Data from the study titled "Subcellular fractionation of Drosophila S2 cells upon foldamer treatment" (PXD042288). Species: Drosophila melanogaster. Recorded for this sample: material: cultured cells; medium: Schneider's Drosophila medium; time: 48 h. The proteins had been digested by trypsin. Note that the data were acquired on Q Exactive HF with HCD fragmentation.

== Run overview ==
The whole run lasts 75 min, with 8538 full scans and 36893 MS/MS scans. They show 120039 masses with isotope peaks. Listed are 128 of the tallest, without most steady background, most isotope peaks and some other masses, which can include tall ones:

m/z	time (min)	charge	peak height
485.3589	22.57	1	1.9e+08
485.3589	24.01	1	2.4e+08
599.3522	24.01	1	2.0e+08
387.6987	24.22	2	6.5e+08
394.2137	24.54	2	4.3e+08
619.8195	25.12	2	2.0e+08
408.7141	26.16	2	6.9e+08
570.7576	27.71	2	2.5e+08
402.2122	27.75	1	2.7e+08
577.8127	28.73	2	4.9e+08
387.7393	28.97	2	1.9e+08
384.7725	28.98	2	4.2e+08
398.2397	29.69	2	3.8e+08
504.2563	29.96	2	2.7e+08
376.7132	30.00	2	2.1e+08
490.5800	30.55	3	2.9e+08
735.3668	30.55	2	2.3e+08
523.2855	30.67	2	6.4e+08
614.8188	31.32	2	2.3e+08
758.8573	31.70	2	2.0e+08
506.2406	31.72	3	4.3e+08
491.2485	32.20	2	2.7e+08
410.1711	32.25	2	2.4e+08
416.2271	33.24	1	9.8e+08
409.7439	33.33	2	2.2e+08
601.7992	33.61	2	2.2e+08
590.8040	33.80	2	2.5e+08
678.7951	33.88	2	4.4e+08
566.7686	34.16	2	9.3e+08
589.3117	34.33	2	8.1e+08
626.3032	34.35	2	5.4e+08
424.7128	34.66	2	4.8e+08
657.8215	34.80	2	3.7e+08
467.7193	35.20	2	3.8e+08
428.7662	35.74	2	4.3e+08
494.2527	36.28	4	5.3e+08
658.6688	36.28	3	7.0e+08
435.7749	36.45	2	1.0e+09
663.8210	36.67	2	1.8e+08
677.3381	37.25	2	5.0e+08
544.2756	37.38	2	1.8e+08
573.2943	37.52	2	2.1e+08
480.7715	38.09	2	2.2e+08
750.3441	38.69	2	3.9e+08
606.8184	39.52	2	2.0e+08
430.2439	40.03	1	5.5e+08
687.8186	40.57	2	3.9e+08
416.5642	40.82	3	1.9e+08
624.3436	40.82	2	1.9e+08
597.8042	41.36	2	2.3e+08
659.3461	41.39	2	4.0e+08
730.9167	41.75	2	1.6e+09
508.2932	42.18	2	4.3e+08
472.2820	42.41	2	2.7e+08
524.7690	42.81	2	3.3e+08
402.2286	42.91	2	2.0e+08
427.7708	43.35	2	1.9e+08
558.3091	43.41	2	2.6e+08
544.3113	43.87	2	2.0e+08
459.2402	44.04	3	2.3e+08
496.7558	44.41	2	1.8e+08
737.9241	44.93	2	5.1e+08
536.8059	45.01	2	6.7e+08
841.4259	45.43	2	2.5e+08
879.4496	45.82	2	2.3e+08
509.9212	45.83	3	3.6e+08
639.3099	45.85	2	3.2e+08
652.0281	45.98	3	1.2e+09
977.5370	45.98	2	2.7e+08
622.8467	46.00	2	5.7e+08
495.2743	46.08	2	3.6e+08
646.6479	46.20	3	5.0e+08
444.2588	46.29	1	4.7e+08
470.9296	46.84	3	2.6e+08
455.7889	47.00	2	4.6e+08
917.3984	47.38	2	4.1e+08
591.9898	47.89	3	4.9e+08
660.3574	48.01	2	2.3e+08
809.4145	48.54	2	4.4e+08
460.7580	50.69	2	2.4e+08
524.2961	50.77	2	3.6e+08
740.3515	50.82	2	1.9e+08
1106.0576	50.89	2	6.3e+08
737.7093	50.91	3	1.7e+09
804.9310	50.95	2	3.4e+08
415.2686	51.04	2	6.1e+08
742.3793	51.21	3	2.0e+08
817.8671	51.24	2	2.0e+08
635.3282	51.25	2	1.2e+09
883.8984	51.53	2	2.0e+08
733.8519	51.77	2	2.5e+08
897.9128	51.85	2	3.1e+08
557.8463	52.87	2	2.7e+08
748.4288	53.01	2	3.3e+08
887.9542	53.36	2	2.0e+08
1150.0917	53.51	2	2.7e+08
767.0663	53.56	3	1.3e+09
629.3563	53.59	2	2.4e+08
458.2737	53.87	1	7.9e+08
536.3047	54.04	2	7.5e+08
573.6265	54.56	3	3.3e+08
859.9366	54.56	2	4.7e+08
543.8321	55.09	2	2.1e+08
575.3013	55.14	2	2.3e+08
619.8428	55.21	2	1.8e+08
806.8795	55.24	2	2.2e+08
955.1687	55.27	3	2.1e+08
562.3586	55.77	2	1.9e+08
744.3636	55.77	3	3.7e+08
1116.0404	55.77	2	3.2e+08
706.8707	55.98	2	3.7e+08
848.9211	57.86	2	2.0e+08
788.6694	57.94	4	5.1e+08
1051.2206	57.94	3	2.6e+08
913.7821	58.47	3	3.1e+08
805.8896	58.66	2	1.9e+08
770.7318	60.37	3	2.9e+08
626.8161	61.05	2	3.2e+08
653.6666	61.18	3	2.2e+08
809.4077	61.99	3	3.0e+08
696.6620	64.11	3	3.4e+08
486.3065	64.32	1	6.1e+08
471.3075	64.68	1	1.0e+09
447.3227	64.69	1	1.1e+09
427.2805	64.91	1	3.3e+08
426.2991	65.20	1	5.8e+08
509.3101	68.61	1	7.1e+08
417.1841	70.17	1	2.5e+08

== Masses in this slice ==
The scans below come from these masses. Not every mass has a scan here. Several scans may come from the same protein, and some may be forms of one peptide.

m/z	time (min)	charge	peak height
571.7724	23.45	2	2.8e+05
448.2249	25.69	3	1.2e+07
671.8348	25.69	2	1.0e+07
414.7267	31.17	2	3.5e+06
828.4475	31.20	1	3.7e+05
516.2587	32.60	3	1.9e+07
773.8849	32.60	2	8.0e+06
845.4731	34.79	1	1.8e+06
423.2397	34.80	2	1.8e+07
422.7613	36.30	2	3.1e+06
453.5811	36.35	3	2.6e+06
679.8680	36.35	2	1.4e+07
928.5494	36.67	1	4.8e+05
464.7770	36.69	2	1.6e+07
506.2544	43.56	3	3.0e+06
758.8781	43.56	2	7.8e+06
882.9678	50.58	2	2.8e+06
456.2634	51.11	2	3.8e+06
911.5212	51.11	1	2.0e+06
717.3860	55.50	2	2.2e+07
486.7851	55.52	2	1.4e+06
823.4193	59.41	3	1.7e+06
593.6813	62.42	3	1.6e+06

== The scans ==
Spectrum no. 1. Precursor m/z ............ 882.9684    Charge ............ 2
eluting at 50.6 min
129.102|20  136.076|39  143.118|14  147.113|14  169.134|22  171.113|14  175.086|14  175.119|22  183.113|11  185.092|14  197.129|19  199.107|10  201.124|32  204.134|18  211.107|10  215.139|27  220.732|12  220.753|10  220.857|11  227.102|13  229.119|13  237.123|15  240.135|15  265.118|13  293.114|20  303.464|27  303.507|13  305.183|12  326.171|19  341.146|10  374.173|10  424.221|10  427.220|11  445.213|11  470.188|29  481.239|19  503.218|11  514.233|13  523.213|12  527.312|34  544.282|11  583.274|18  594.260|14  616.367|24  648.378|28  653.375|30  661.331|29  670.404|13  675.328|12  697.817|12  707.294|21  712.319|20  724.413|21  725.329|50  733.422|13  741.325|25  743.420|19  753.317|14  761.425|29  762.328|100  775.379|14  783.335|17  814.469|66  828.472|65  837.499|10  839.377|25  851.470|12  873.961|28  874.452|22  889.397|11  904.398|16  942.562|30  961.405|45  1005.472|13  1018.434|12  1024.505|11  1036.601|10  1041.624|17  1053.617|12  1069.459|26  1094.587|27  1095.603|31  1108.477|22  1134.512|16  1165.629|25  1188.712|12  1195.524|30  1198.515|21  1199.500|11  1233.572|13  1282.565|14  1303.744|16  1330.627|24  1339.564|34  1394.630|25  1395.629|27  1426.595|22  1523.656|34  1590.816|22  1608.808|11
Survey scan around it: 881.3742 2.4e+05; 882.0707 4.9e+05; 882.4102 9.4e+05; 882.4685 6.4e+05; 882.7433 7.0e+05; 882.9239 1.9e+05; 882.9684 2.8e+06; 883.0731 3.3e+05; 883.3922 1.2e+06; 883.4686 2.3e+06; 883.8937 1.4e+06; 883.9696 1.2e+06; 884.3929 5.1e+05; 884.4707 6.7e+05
Candidates, best first:
1) [Acetyl]-SNPEIEAQLAPLRER (0.85)
From: Glycine--tRNA ligase (GlyRS, Q9VUK8)
Fragment assignments:
527.312 y9++
653.375 y5-NH3
761.425 y13++
470.188 b4
873.961 prec-H2O++
648.378 y11++
1165.629 y10-NH3
175.119 y1
874.452 prec-NH3++
1590.816 b14
724.413 y6-NH3
712.319 b6
583.274 b5
670.404 y5
1053.617 y9
1024.505 b9
1036.601 y9-NH3
837.499 y7-NH3
341.146 b3
Likely also present: EVYEGEVTELTPVETENPM[Oxidation]GGYGK (3+), giving y1 147.113, y2 204.134, b2 229.119, y4 424.221, y5 481.239, b6 707.294, y7 725.329, y8 839.377, y10 1069.459, y11 1198.515, y13 1394.630

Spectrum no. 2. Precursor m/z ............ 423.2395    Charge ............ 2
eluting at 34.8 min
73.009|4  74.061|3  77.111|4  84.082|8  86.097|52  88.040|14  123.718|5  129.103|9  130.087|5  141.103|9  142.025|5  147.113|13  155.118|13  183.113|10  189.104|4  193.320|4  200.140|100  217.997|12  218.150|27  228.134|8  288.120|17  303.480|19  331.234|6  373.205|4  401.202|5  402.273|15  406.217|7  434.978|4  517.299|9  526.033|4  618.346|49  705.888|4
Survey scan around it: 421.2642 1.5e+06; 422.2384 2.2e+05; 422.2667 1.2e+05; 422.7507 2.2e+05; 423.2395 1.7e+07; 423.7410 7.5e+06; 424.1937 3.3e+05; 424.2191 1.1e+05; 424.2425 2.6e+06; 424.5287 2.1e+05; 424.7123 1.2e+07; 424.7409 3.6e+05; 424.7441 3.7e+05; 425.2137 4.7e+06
Candidates, best first:
1) NITDALAK (0.99)
From: Glycine--tRNA ligase (GlyRS, Q9VUK8)
Fragment assignments:
200.140 a2
86.097 imm(L/I)
618.346 y6
218.150 y2
288.120 internal-TDA
402.273 y4
88.040 imm(D)
147.113 y1
517.299 y5
129.103 y1-H2O
84.082 imm(K-NH3)
228.134 b2
331.234 y3
401.202 internal-ITDA
130.087 y1-NH3
74.061 imm(T)

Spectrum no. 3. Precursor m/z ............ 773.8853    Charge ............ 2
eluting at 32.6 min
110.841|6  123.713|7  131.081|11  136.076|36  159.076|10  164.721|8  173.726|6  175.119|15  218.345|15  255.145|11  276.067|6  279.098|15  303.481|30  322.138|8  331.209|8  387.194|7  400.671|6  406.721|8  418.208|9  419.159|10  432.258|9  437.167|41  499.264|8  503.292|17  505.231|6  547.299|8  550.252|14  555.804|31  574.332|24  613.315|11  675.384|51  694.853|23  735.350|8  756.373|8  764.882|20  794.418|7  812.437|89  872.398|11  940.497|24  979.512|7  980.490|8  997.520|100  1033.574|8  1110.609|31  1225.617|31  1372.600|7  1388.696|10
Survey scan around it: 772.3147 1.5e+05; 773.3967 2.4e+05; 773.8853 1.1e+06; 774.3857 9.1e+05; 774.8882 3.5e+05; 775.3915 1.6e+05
Candidates, best first:
1) SAYDLGQHTAATGVR (0.99)
From: Glycine--tRNA ligase (GlyRS, Q9VUK8)
Fragment assignments:
997.520 y10
812.437 y8
675.384 y7
437.167 b4
136.076 imm(Y)
1225.617 y12
555.804 y11++
1110.609 y11
574.332 y6
940.497 y9
694.853 y13++
764.882 prec-H2O++
503.292 y5
279.098 internal-YD
175.119 y1
550.252 b5
131.081 a2
872.398 b8
613.315 y12++
419.159 b4-H2O
1388.696 y13
159.076 b2
432.258 y4
499.264 y10++
547.299 y11-NH3++
406.721 y8++
322.138 b3
331.209 y3
980.490 y10-NH3
979.512 y10-H2O
794.418 y8-H2O

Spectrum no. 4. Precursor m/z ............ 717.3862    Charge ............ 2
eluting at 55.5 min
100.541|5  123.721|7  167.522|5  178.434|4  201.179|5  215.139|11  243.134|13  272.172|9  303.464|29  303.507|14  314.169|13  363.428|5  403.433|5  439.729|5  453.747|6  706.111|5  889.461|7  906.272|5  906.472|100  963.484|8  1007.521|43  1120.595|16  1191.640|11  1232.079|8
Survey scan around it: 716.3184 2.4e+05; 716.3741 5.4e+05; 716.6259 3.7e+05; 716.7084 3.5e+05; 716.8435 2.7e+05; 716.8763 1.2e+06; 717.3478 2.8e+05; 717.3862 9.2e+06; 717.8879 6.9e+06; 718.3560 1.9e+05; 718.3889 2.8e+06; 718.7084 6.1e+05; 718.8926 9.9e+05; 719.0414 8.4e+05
Candidates, best first:
1) ELALTPSVVSFDR (0.90)
From: Glycine--tRNA ligase (GlyRS, Q9VUK8)
Fragment assignments:
906.472 y8
1007.521 y9
1120.595 y10
243.134 b2
314.169 b3
215.139 a2
1191.640 y11
453.747 y8++

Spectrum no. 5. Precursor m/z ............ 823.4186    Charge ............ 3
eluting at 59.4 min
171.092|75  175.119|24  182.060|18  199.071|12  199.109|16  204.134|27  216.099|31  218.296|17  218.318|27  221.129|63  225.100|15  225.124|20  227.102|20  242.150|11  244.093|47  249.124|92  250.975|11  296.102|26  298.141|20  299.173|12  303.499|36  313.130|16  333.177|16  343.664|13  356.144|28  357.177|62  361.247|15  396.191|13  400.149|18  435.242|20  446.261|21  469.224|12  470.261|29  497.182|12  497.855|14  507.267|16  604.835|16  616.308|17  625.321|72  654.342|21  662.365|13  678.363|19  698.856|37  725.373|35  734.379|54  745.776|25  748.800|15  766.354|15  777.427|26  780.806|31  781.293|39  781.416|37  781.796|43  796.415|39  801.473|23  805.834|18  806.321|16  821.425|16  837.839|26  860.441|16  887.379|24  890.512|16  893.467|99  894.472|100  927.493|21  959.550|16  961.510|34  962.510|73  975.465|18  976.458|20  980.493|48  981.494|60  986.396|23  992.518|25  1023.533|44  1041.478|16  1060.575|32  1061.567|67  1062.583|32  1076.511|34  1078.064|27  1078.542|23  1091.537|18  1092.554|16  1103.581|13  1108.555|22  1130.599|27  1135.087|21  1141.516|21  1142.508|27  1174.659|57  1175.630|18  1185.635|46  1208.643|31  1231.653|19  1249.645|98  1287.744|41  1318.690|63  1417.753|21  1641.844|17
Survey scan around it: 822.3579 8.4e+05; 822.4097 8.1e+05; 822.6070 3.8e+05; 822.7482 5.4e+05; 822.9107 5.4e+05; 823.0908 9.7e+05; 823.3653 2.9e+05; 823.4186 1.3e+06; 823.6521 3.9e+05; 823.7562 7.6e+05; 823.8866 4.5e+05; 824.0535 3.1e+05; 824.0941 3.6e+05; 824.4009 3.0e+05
Candidates, best first: unknown
Part of the spectrum fits: NEILLVNIGSLSTGGR (2+), giving y1 175.119, b2 244.093, b3 357.177, b4 470.261, y8 734.379, y10 961.510, y11 1060.575

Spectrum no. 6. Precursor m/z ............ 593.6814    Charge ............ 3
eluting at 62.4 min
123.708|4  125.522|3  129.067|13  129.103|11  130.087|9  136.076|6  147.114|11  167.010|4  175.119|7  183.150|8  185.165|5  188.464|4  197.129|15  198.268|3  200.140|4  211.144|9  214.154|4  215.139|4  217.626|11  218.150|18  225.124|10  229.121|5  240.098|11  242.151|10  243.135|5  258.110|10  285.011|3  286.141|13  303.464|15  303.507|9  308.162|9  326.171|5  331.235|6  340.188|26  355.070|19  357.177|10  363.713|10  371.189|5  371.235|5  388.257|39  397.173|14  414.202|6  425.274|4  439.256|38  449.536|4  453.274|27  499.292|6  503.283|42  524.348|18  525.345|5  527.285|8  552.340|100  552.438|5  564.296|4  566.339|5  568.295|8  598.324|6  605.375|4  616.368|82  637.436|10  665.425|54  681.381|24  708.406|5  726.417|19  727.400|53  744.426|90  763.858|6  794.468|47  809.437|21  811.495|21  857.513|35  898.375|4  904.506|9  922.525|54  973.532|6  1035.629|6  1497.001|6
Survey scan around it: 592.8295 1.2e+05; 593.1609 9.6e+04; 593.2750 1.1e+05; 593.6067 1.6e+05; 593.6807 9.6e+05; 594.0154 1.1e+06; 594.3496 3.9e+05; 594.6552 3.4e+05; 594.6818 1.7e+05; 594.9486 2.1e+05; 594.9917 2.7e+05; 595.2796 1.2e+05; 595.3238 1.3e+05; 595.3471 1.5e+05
Candidates, best first: no reliable match

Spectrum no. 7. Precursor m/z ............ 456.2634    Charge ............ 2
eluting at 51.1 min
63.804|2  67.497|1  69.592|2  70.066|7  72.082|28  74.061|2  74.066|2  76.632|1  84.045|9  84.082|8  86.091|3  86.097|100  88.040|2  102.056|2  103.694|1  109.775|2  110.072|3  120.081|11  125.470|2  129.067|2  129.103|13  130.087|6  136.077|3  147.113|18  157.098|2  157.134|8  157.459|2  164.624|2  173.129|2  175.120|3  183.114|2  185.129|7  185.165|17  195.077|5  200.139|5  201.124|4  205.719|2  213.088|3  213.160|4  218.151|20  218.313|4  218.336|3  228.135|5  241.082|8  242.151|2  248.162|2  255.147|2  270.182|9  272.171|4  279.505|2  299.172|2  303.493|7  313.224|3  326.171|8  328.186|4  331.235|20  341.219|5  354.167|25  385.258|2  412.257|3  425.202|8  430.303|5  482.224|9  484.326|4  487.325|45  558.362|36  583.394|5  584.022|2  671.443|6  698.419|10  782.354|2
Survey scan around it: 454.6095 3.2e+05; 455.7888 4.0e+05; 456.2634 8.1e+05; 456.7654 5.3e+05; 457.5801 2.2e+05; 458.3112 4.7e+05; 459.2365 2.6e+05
Candidates, best first:
1) [Gln->pyro-Glu]-QELAGVLAK (0.99)
From: Glycine--tRNA ligase (GlyRS, Q9VUK8)
Fragment assignments:
86.097 imm(L/I)
487.325 y5
558.362 y6
72.082 imm(V)
354.167 b3
331.235 y3
218.151 y2
147.113 y1
185.165 internal-VL-CO
129.103 y1-H2O
482.224 b5
270.182 internal-GVL
84.045 a1
425.202 b4
241.082 b2
326.171 a3
157.134 internal-LA-CO
84.082 imm(K-NH3)
185.129 internal-LA
130.087 y1-NH3
671.443 y7
341.219 internal-LAGV
430.303 y4
228.135 internal-AGV
200.139 y2-H2O
213.160 internal-VL
201.124 y2-NH3
213.088 a2
313.224 y3-H2O
157.098 internal-GV
242.151 internal-LAG
102.056 imm(E)
129.067 internal-AG

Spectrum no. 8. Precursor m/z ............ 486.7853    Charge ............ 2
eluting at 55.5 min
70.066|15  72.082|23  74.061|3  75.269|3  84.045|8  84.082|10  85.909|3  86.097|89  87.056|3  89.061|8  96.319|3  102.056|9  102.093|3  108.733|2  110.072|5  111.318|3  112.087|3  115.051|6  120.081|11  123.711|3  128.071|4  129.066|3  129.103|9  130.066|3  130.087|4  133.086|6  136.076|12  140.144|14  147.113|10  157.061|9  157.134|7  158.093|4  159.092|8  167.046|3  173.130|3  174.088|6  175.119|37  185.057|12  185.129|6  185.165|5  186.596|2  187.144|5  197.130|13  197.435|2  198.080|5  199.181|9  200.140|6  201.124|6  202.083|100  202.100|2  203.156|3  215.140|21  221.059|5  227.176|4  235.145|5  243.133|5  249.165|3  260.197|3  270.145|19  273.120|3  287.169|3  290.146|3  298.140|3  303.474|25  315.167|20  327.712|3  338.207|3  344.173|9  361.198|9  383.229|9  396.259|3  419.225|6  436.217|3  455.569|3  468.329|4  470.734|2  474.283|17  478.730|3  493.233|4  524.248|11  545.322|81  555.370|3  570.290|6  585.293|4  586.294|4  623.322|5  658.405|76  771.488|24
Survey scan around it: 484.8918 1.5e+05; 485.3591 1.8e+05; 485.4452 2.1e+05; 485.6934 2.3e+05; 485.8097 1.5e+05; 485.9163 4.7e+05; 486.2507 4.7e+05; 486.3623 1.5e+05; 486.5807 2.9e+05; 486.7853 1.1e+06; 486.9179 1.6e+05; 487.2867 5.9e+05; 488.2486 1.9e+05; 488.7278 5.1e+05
Candidates, best first:
1) SNILALWR (0.99)
From: Glycine--tRNA ligase (GlyRS, Q9VUK8)
Fragment assignments:
202.083 b2
86.097 imm(L/I)
545.322 y4
658.405 y5
175.119 y1
771.488 y6
315.167 b3
474.283 y3
185.057 b2-NH3
361.198 y2
344.173 y2-NH3
199.181 internal-IL-CO
159.092 imm(W)
157.134 internal-LA-CO
174.088 a2
185.129 internal-LA
227.176 internal-IL
158.093 y1-NH3
87.056 imm(N)
287.169 a3
112.087 imm(R-NH3)
298.140 b3-NH3

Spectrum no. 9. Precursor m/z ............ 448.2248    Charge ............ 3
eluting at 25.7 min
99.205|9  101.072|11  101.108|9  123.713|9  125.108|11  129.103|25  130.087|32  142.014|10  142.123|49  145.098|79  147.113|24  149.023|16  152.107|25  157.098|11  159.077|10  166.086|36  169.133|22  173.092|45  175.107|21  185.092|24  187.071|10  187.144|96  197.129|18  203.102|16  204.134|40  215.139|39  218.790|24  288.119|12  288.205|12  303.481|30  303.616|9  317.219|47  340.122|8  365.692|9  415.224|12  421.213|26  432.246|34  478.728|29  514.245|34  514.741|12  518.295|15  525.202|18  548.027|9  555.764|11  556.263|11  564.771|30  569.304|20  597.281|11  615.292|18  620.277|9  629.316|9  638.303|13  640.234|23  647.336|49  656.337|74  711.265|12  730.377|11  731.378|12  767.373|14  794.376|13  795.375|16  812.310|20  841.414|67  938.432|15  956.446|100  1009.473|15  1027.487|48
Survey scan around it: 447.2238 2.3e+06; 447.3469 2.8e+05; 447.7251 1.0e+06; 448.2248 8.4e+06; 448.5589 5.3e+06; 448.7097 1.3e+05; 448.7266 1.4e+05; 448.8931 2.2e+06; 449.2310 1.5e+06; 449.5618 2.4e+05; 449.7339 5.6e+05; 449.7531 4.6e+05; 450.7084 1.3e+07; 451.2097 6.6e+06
Candidates, best first:
1) LTTADGQSHDLGK (0.99)
From: Glycine--tRNA ligase (GlyRS, Q9VUK8)
Fragment assignments:
956.446 y9
187.144 a2
145.098 internal-TA-CO
656.337 y6
841.414 y8
1027.487 y10
317.219 y3
173.092 internal-TA
204.134 y2
215.139 b2
432.246 y4
514.245 y10++
130.087 y1-NH3
564.771 y11++
478.728 y9++
421.213 y8++
129.103 y1-H2O
185.092 internal-TT-H2O
147.113 y1
175.107 internal-TT-CO
569.304 y5
615.292 y12++
197.129 b2-H2O
203.102 internal-TT
938.432 y9-H2O
1009.473 y10-H2O
767.373 y7-NH3
415.224 y4-NH3
288.119 internal-TAD
101.072 imm(Q)
556.263 y11-H2O++ isotope
555.764 y11-H2O++
159.077 internal-AD-CO
187.071 internal-AD
101.108 imm(K)

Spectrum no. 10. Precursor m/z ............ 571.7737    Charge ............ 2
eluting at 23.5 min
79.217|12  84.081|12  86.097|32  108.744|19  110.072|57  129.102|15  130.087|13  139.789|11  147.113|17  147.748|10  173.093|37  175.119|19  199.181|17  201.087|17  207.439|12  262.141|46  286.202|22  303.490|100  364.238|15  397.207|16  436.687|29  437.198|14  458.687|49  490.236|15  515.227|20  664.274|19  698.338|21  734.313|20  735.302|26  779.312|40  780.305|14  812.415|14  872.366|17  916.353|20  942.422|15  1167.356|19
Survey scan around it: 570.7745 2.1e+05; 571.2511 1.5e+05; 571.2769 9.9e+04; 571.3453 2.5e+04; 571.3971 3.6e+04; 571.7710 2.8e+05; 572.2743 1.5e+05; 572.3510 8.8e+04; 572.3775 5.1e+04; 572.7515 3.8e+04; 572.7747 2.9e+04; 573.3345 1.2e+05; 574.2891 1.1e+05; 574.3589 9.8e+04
Candidates, best first:
1) LLHDEASDDK (0.90)
From: RE24907p (Saf-B, Q8IGV1)
Fragment assignments:
110.072 imm(H)
458.687 y8++
262.141 y2
779.312 y7
173.093 internal-EA-CO
86.097 imm(L/I)
515.227 y9++
916.353 y8
664.274 y6
199.181 a2
147.113 y1
201.087 internal-EA
129.102 y1-H2O
364.238 b3
130.087 y1-NH3
84.081 imm(K-NH3)

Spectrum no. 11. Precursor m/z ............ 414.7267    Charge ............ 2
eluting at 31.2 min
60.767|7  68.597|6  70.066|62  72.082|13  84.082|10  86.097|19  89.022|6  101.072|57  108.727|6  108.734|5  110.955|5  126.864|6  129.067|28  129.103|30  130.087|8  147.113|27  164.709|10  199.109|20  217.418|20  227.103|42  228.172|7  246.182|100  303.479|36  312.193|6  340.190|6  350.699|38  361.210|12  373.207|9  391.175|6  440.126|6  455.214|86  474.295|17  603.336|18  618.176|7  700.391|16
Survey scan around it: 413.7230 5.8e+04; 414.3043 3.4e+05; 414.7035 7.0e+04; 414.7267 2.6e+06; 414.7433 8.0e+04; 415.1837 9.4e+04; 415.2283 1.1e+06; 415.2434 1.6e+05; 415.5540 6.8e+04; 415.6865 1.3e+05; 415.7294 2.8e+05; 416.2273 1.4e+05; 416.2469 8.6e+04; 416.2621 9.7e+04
Candidates, best first:
1) GAPEIDVK (0.99)
From: Glycine--tRNA ligase (GlyRS, Q9VUK8)
Fragment assignments:
246.182 y2
455.214 internal-PEID
70.066 imm(P)
101.072 a2
227.103 internal-PE
350.699 y6++
129.103 y1-H2O
129.067 b2
147.113 y1
199.109 internal-PE-CO
86.097 imm(L/I)
603.336 y5
474.295 y4
700.391 y6
72.082 imm(V)
361.210 y3
84.082 imm(K-NH3)
130.087 y1-NH3
228.172 y2-H2O
340.190 internal-PEI

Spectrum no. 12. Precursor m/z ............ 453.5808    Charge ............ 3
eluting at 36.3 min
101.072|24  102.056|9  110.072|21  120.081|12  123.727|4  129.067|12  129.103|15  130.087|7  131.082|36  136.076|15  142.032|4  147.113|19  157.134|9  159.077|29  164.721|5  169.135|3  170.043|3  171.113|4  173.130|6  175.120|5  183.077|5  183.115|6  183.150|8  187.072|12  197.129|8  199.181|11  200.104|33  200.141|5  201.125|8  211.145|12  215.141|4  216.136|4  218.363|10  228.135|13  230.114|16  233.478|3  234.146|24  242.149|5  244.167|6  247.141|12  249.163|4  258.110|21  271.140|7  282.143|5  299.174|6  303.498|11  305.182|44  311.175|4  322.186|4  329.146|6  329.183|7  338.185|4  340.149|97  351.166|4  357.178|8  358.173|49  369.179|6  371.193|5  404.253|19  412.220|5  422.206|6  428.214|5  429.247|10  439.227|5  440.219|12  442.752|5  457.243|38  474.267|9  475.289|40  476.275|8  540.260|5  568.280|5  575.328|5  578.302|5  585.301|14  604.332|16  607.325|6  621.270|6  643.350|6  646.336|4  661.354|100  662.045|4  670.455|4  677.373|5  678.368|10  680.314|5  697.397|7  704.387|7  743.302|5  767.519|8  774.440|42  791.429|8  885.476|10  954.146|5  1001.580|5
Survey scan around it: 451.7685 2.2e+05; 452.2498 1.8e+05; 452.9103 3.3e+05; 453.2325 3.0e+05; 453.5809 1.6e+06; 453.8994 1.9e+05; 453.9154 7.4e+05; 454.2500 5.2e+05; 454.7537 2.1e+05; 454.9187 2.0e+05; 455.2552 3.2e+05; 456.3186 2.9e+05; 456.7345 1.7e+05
Candidates, best first:
1) SAAQVQIGEAVASK (0.99)
From: Glycine--tRNA ligase (GlyRS, Q9VUK8)
Fragment assignments:
661.354 y7
358.173 b4
305.182 y3
774.440 y8
475.289 y5
457.243 b5
131.082 a2
200.104 internal-AQ
159.077 b2
101.072 imm(Q)
234.146 y2
258.110 internal-GEA
404.253 y4
147.113 y1
604.332 y6
230.114 b3
129.103 y1-H2O
585.301 b6
228.135 internal-QV
440.219 b5-NH3
187.072 internal-GE
429.247 a5
885.476 y9-NH3
102.056 imm(E)
357.178 internal-GEAV
130.087 y1-NH3
329.183 internal-AVAS
271.140 internal-AAQ
643.350 y7-H2O
299.174 internal-AQV
568.280 b6-NH3
439.227 b5-H2O
428.214 internal-QIGE
242.149 internal-QI
200.141 internal-QV-CO
371.193 internal-IGEA
442.752 y9-H2O++
171.113 internal-IG
216.136 y2-H2O

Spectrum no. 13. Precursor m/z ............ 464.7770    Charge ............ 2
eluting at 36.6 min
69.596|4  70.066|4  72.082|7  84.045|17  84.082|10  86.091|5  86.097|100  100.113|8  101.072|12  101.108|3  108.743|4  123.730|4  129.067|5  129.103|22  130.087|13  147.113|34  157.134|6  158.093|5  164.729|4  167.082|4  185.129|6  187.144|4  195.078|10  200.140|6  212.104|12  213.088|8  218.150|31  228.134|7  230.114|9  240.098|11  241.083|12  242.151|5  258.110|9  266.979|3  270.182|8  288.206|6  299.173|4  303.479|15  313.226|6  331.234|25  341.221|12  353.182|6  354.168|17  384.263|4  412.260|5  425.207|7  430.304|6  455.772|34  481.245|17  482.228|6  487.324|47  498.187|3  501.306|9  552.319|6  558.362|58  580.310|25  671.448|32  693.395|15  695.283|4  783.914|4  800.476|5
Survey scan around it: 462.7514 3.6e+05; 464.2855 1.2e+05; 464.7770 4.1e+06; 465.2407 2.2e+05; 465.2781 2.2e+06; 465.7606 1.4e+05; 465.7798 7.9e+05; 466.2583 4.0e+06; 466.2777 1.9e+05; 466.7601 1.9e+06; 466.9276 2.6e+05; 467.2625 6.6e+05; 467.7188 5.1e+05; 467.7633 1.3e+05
Relative to scan 7, this peptide measures about 17.03 Da heavier. Recurring here: that scan's y1, y2, y3, y4, y5, y6 and y7. Moved by the same mass: that scan's b2 to 258.110.
Candidates, best first:
1) QELAGVLAK (0.99)
From: Glycine--tRNA ligase (GlyRS, Q9VUK8)
Fragment assignments:
86.097 imm(L/I)
558.362 y6
487.324 y5
455.772 prec-H2O++
147.113 y1
671.448 y7
218.150 y2
580.310 b6-H2O
331.234 y3
129.103 y1-H2O
354.168 b3-NH3
481.245 b5-H2O
84.045 imm(E-H2O)
693.395 b7-H2O
130.087 y1-NH3
241.083 b2-NH3
101.072 a1
341.221 internal-LAGV
240.098 b2-H2O
84.082 imm(K-NH3)
258.110 b2
230.114 a2
270.182 internal-GVL
72.082 imm(V)
425.207 b4-NH3
228.134 internal-AGV
430.304 y4
482.228 b5-NH3
200.140 y2-H2O
157.134 internal-LA-CO
313.226 y3-H2O
185.129 internal-LA
353.182 b3-H2O
242.151 internal-LAG
800.476 y8
129.067 internal-AG
101.108 imm(K)

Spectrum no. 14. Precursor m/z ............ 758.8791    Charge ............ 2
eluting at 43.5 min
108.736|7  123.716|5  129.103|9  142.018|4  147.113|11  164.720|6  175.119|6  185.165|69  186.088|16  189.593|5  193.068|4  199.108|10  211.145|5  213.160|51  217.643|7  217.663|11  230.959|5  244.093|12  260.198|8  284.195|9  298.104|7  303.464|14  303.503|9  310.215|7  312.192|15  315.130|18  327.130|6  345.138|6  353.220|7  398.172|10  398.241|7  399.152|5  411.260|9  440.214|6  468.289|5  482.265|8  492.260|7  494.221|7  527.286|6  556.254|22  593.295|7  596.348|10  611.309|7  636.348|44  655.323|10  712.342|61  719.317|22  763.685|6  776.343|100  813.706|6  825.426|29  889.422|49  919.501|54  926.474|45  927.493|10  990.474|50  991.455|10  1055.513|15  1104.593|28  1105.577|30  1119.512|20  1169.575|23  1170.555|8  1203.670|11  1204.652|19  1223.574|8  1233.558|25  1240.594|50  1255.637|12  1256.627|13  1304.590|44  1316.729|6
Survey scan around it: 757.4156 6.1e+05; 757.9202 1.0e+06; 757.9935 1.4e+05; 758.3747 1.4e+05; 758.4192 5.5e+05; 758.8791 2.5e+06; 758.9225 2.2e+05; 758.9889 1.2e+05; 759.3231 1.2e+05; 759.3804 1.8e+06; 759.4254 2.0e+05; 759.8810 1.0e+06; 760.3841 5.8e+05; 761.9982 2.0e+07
Candidates, best first:
1) LVANETLGYYM[Oxidation]AR (0.99)
From: Glycine--tRNA ligase (GlyRS, Q9VUK8)
Fragment assignments:
776.343 y6
185.165 a2
712.342 y6-CH4SO
213.160 b2
990.474 y8
1240.594 y11-CH4SO
889.422 y7
926.474 y8-CH4SO
1304.590 y11
825.426 y7-CH4SO
1233.558 y10
556.254 y4
719.317 y5
1119.512 y9
315.130 internal-ANE
1055.513 y9-CH4SO
655.323 y5-CH4SO
284.195 b3
492.260 y4-CH4SO
611.309 b6-NH3
398.241 b4
527.286 b5
175.119 y1
327.130 internal-NET-H2O
345.138 internal-NET

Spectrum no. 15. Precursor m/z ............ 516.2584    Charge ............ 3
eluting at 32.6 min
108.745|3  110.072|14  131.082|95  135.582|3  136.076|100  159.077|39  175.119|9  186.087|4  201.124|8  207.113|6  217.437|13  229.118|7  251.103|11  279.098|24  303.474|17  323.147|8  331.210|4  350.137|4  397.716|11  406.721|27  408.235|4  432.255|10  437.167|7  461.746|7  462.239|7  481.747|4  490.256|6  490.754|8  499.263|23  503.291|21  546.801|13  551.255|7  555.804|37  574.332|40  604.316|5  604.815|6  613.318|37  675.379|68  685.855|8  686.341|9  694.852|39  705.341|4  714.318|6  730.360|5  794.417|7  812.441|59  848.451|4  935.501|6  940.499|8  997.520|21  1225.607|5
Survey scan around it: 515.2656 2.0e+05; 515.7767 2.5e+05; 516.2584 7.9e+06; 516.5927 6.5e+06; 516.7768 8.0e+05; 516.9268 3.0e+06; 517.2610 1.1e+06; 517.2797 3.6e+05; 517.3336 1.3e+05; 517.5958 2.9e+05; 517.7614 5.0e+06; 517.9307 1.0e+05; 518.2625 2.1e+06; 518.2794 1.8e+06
Same neutral mass as scan 3, in a different charge state and at about the same time. The peaks in common include scan 3's y8, y8++, y9, y10, y10++, y11++, y12++ and y13++.
Candidates, best first:
1) SAYDLGQHTAATGVR (0.99)
From: Glycine--tRNA ligase (GlyRS, Q9VUK8)
Fragment assignments:
136.076 imm(Y)
131.082 a2
675.379 y7
812.441 y8
574.332 y6
694.852 y13++
159.077 b2
555.804 y11++
613.318 y12++
406.721 y8++
279.098 internal-YD
499.263 y10++
997.520 y10
503.291 y5
110.072 imm(H)
546.801 y11-H2O++
397.716 y8-H2O++
251.103 internal-YD-CO
432.255 y4
686.341 y13-NH3++
175.119 y1
201.124 internal-DL-CO
940.499 y9
323.147 internal-GQH
490.754 y10-NH3++
437.167 b4
461.746 y9-H2O++
794.417 y8-H2O
462.239 y9-NH3++
229.118 internal-DL
604.815 y12-H2O++ isotope
490.256 y10-H2O++
730.360 y14++
604.316 y12-H2O++
350.137 internal-AYD
186.087 internal-GQ
331.210 y3

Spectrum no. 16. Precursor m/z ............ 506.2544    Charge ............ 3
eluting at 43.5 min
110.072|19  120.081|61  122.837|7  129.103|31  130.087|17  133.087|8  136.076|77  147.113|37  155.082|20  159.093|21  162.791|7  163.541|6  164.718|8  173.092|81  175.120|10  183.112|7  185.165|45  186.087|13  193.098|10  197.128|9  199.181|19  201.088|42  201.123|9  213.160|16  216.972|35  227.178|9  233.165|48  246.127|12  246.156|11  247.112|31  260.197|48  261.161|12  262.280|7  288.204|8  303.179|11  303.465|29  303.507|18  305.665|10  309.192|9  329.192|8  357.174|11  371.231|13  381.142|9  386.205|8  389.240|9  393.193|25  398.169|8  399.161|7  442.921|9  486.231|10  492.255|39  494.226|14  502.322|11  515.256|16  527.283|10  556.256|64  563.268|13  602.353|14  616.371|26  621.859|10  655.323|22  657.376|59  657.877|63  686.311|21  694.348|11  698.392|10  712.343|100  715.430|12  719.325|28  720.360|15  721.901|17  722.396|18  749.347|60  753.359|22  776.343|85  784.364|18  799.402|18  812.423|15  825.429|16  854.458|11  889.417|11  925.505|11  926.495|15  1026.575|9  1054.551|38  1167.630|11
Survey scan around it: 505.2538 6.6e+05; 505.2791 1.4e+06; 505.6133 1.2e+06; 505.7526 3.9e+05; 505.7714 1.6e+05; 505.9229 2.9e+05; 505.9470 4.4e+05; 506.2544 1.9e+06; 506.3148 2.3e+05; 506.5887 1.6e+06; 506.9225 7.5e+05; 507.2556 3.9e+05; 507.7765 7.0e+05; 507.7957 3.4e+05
Same neutral mass as scan 14, in a different charge state and at about the same time. The peaks in common include scan 14's b2, b5, y1, y4, y5, y6 and y7.
Candidates, best first:
1) LVANETLGYYM[Oxidation]AR (0.99)
From: Glycine--tRNA ligase (GlyRS, Q9VUK8)
Fragment assignments:
712.343 y6-CH4SO
776.343 y6
136.076 imm(Y)
556.256 y4
185.165 a2
492.255 y4-CH4SO
719.325 y5
393.193 y3
655.323 y5-CH4SO
213.160 b2
825.429 y7-CH4SO
246.156 y2
889.417 y7
175.120 y1
527.283 b5
329.192 y3-CH4SO
Likely also present: AEAEREIVNLELK (3+), giving y1 147.113, b2 201.088, y2 260.197, y3 389.240, y4 502.322, y5 616.371, b6 686.311

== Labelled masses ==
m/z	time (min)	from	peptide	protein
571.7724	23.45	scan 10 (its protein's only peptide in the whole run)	LLHDEASDDK	Saf-B (rests on one peptide)
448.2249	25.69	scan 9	LTTADGQSHDLGK	GlyRS
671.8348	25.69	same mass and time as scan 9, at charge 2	LTTADGQSHDLGK	GlyRS
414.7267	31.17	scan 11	GAPEIDVK	GlyRS
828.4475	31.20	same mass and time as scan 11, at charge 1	GAPEIDVK	GlyRS
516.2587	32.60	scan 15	SAYDLGQHTAATGVR	GlyRS
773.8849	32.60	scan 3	SAYDLGQHTAATGVR	GlyRS
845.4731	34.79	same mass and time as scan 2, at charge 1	NITDALAK	GlyRS
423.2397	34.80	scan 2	NITDALAK	GlyRS
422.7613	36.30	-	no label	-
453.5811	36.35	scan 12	SAAQVQIGEAVASK	GlyRS
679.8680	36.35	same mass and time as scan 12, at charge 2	SAAQVQIGEAVASK	GlyRS
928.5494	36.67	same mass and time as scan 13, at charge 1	QELAGVLAK	GlyRS
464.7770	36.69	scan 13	QELAGVLAK	GlyRS
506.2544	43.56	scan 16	LVANETLGYYM[Oxidation]AR	GlyRS
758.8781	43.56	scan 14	LVANETLGYYM[Oxidation]AR	GlyRS
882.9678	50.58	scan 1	[Acetyl]-SNPEIEAQLAPLRER	GlyRS
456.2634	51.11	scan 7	[Gln->pyro-Glu]-QELAGVLAK	GlyRS
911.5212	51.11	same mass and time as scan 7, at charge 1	[Gln->pyro-Glu]-QELAGVLAK	GlyRS
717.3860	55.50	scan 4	ELALTPSVVSFDR	GlyRS
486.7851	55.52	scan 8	SNILALWR	GlyRS
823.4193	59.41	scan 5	no label	-
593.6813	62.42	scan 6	no label	-

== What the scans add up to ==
- Scans 1, 2, 3, 4, 7, 8, 9, 11, 12, 13, 14, 15 and 16: 10 peptides of Glycine--tRNA ligase (GlyRS, Q9VUK8). These scans cover residues 88-102, 117-124, 141-153, 191-198, 284-292, 418-444, 497-511, 546-553 and 574-586 of its 765 residues.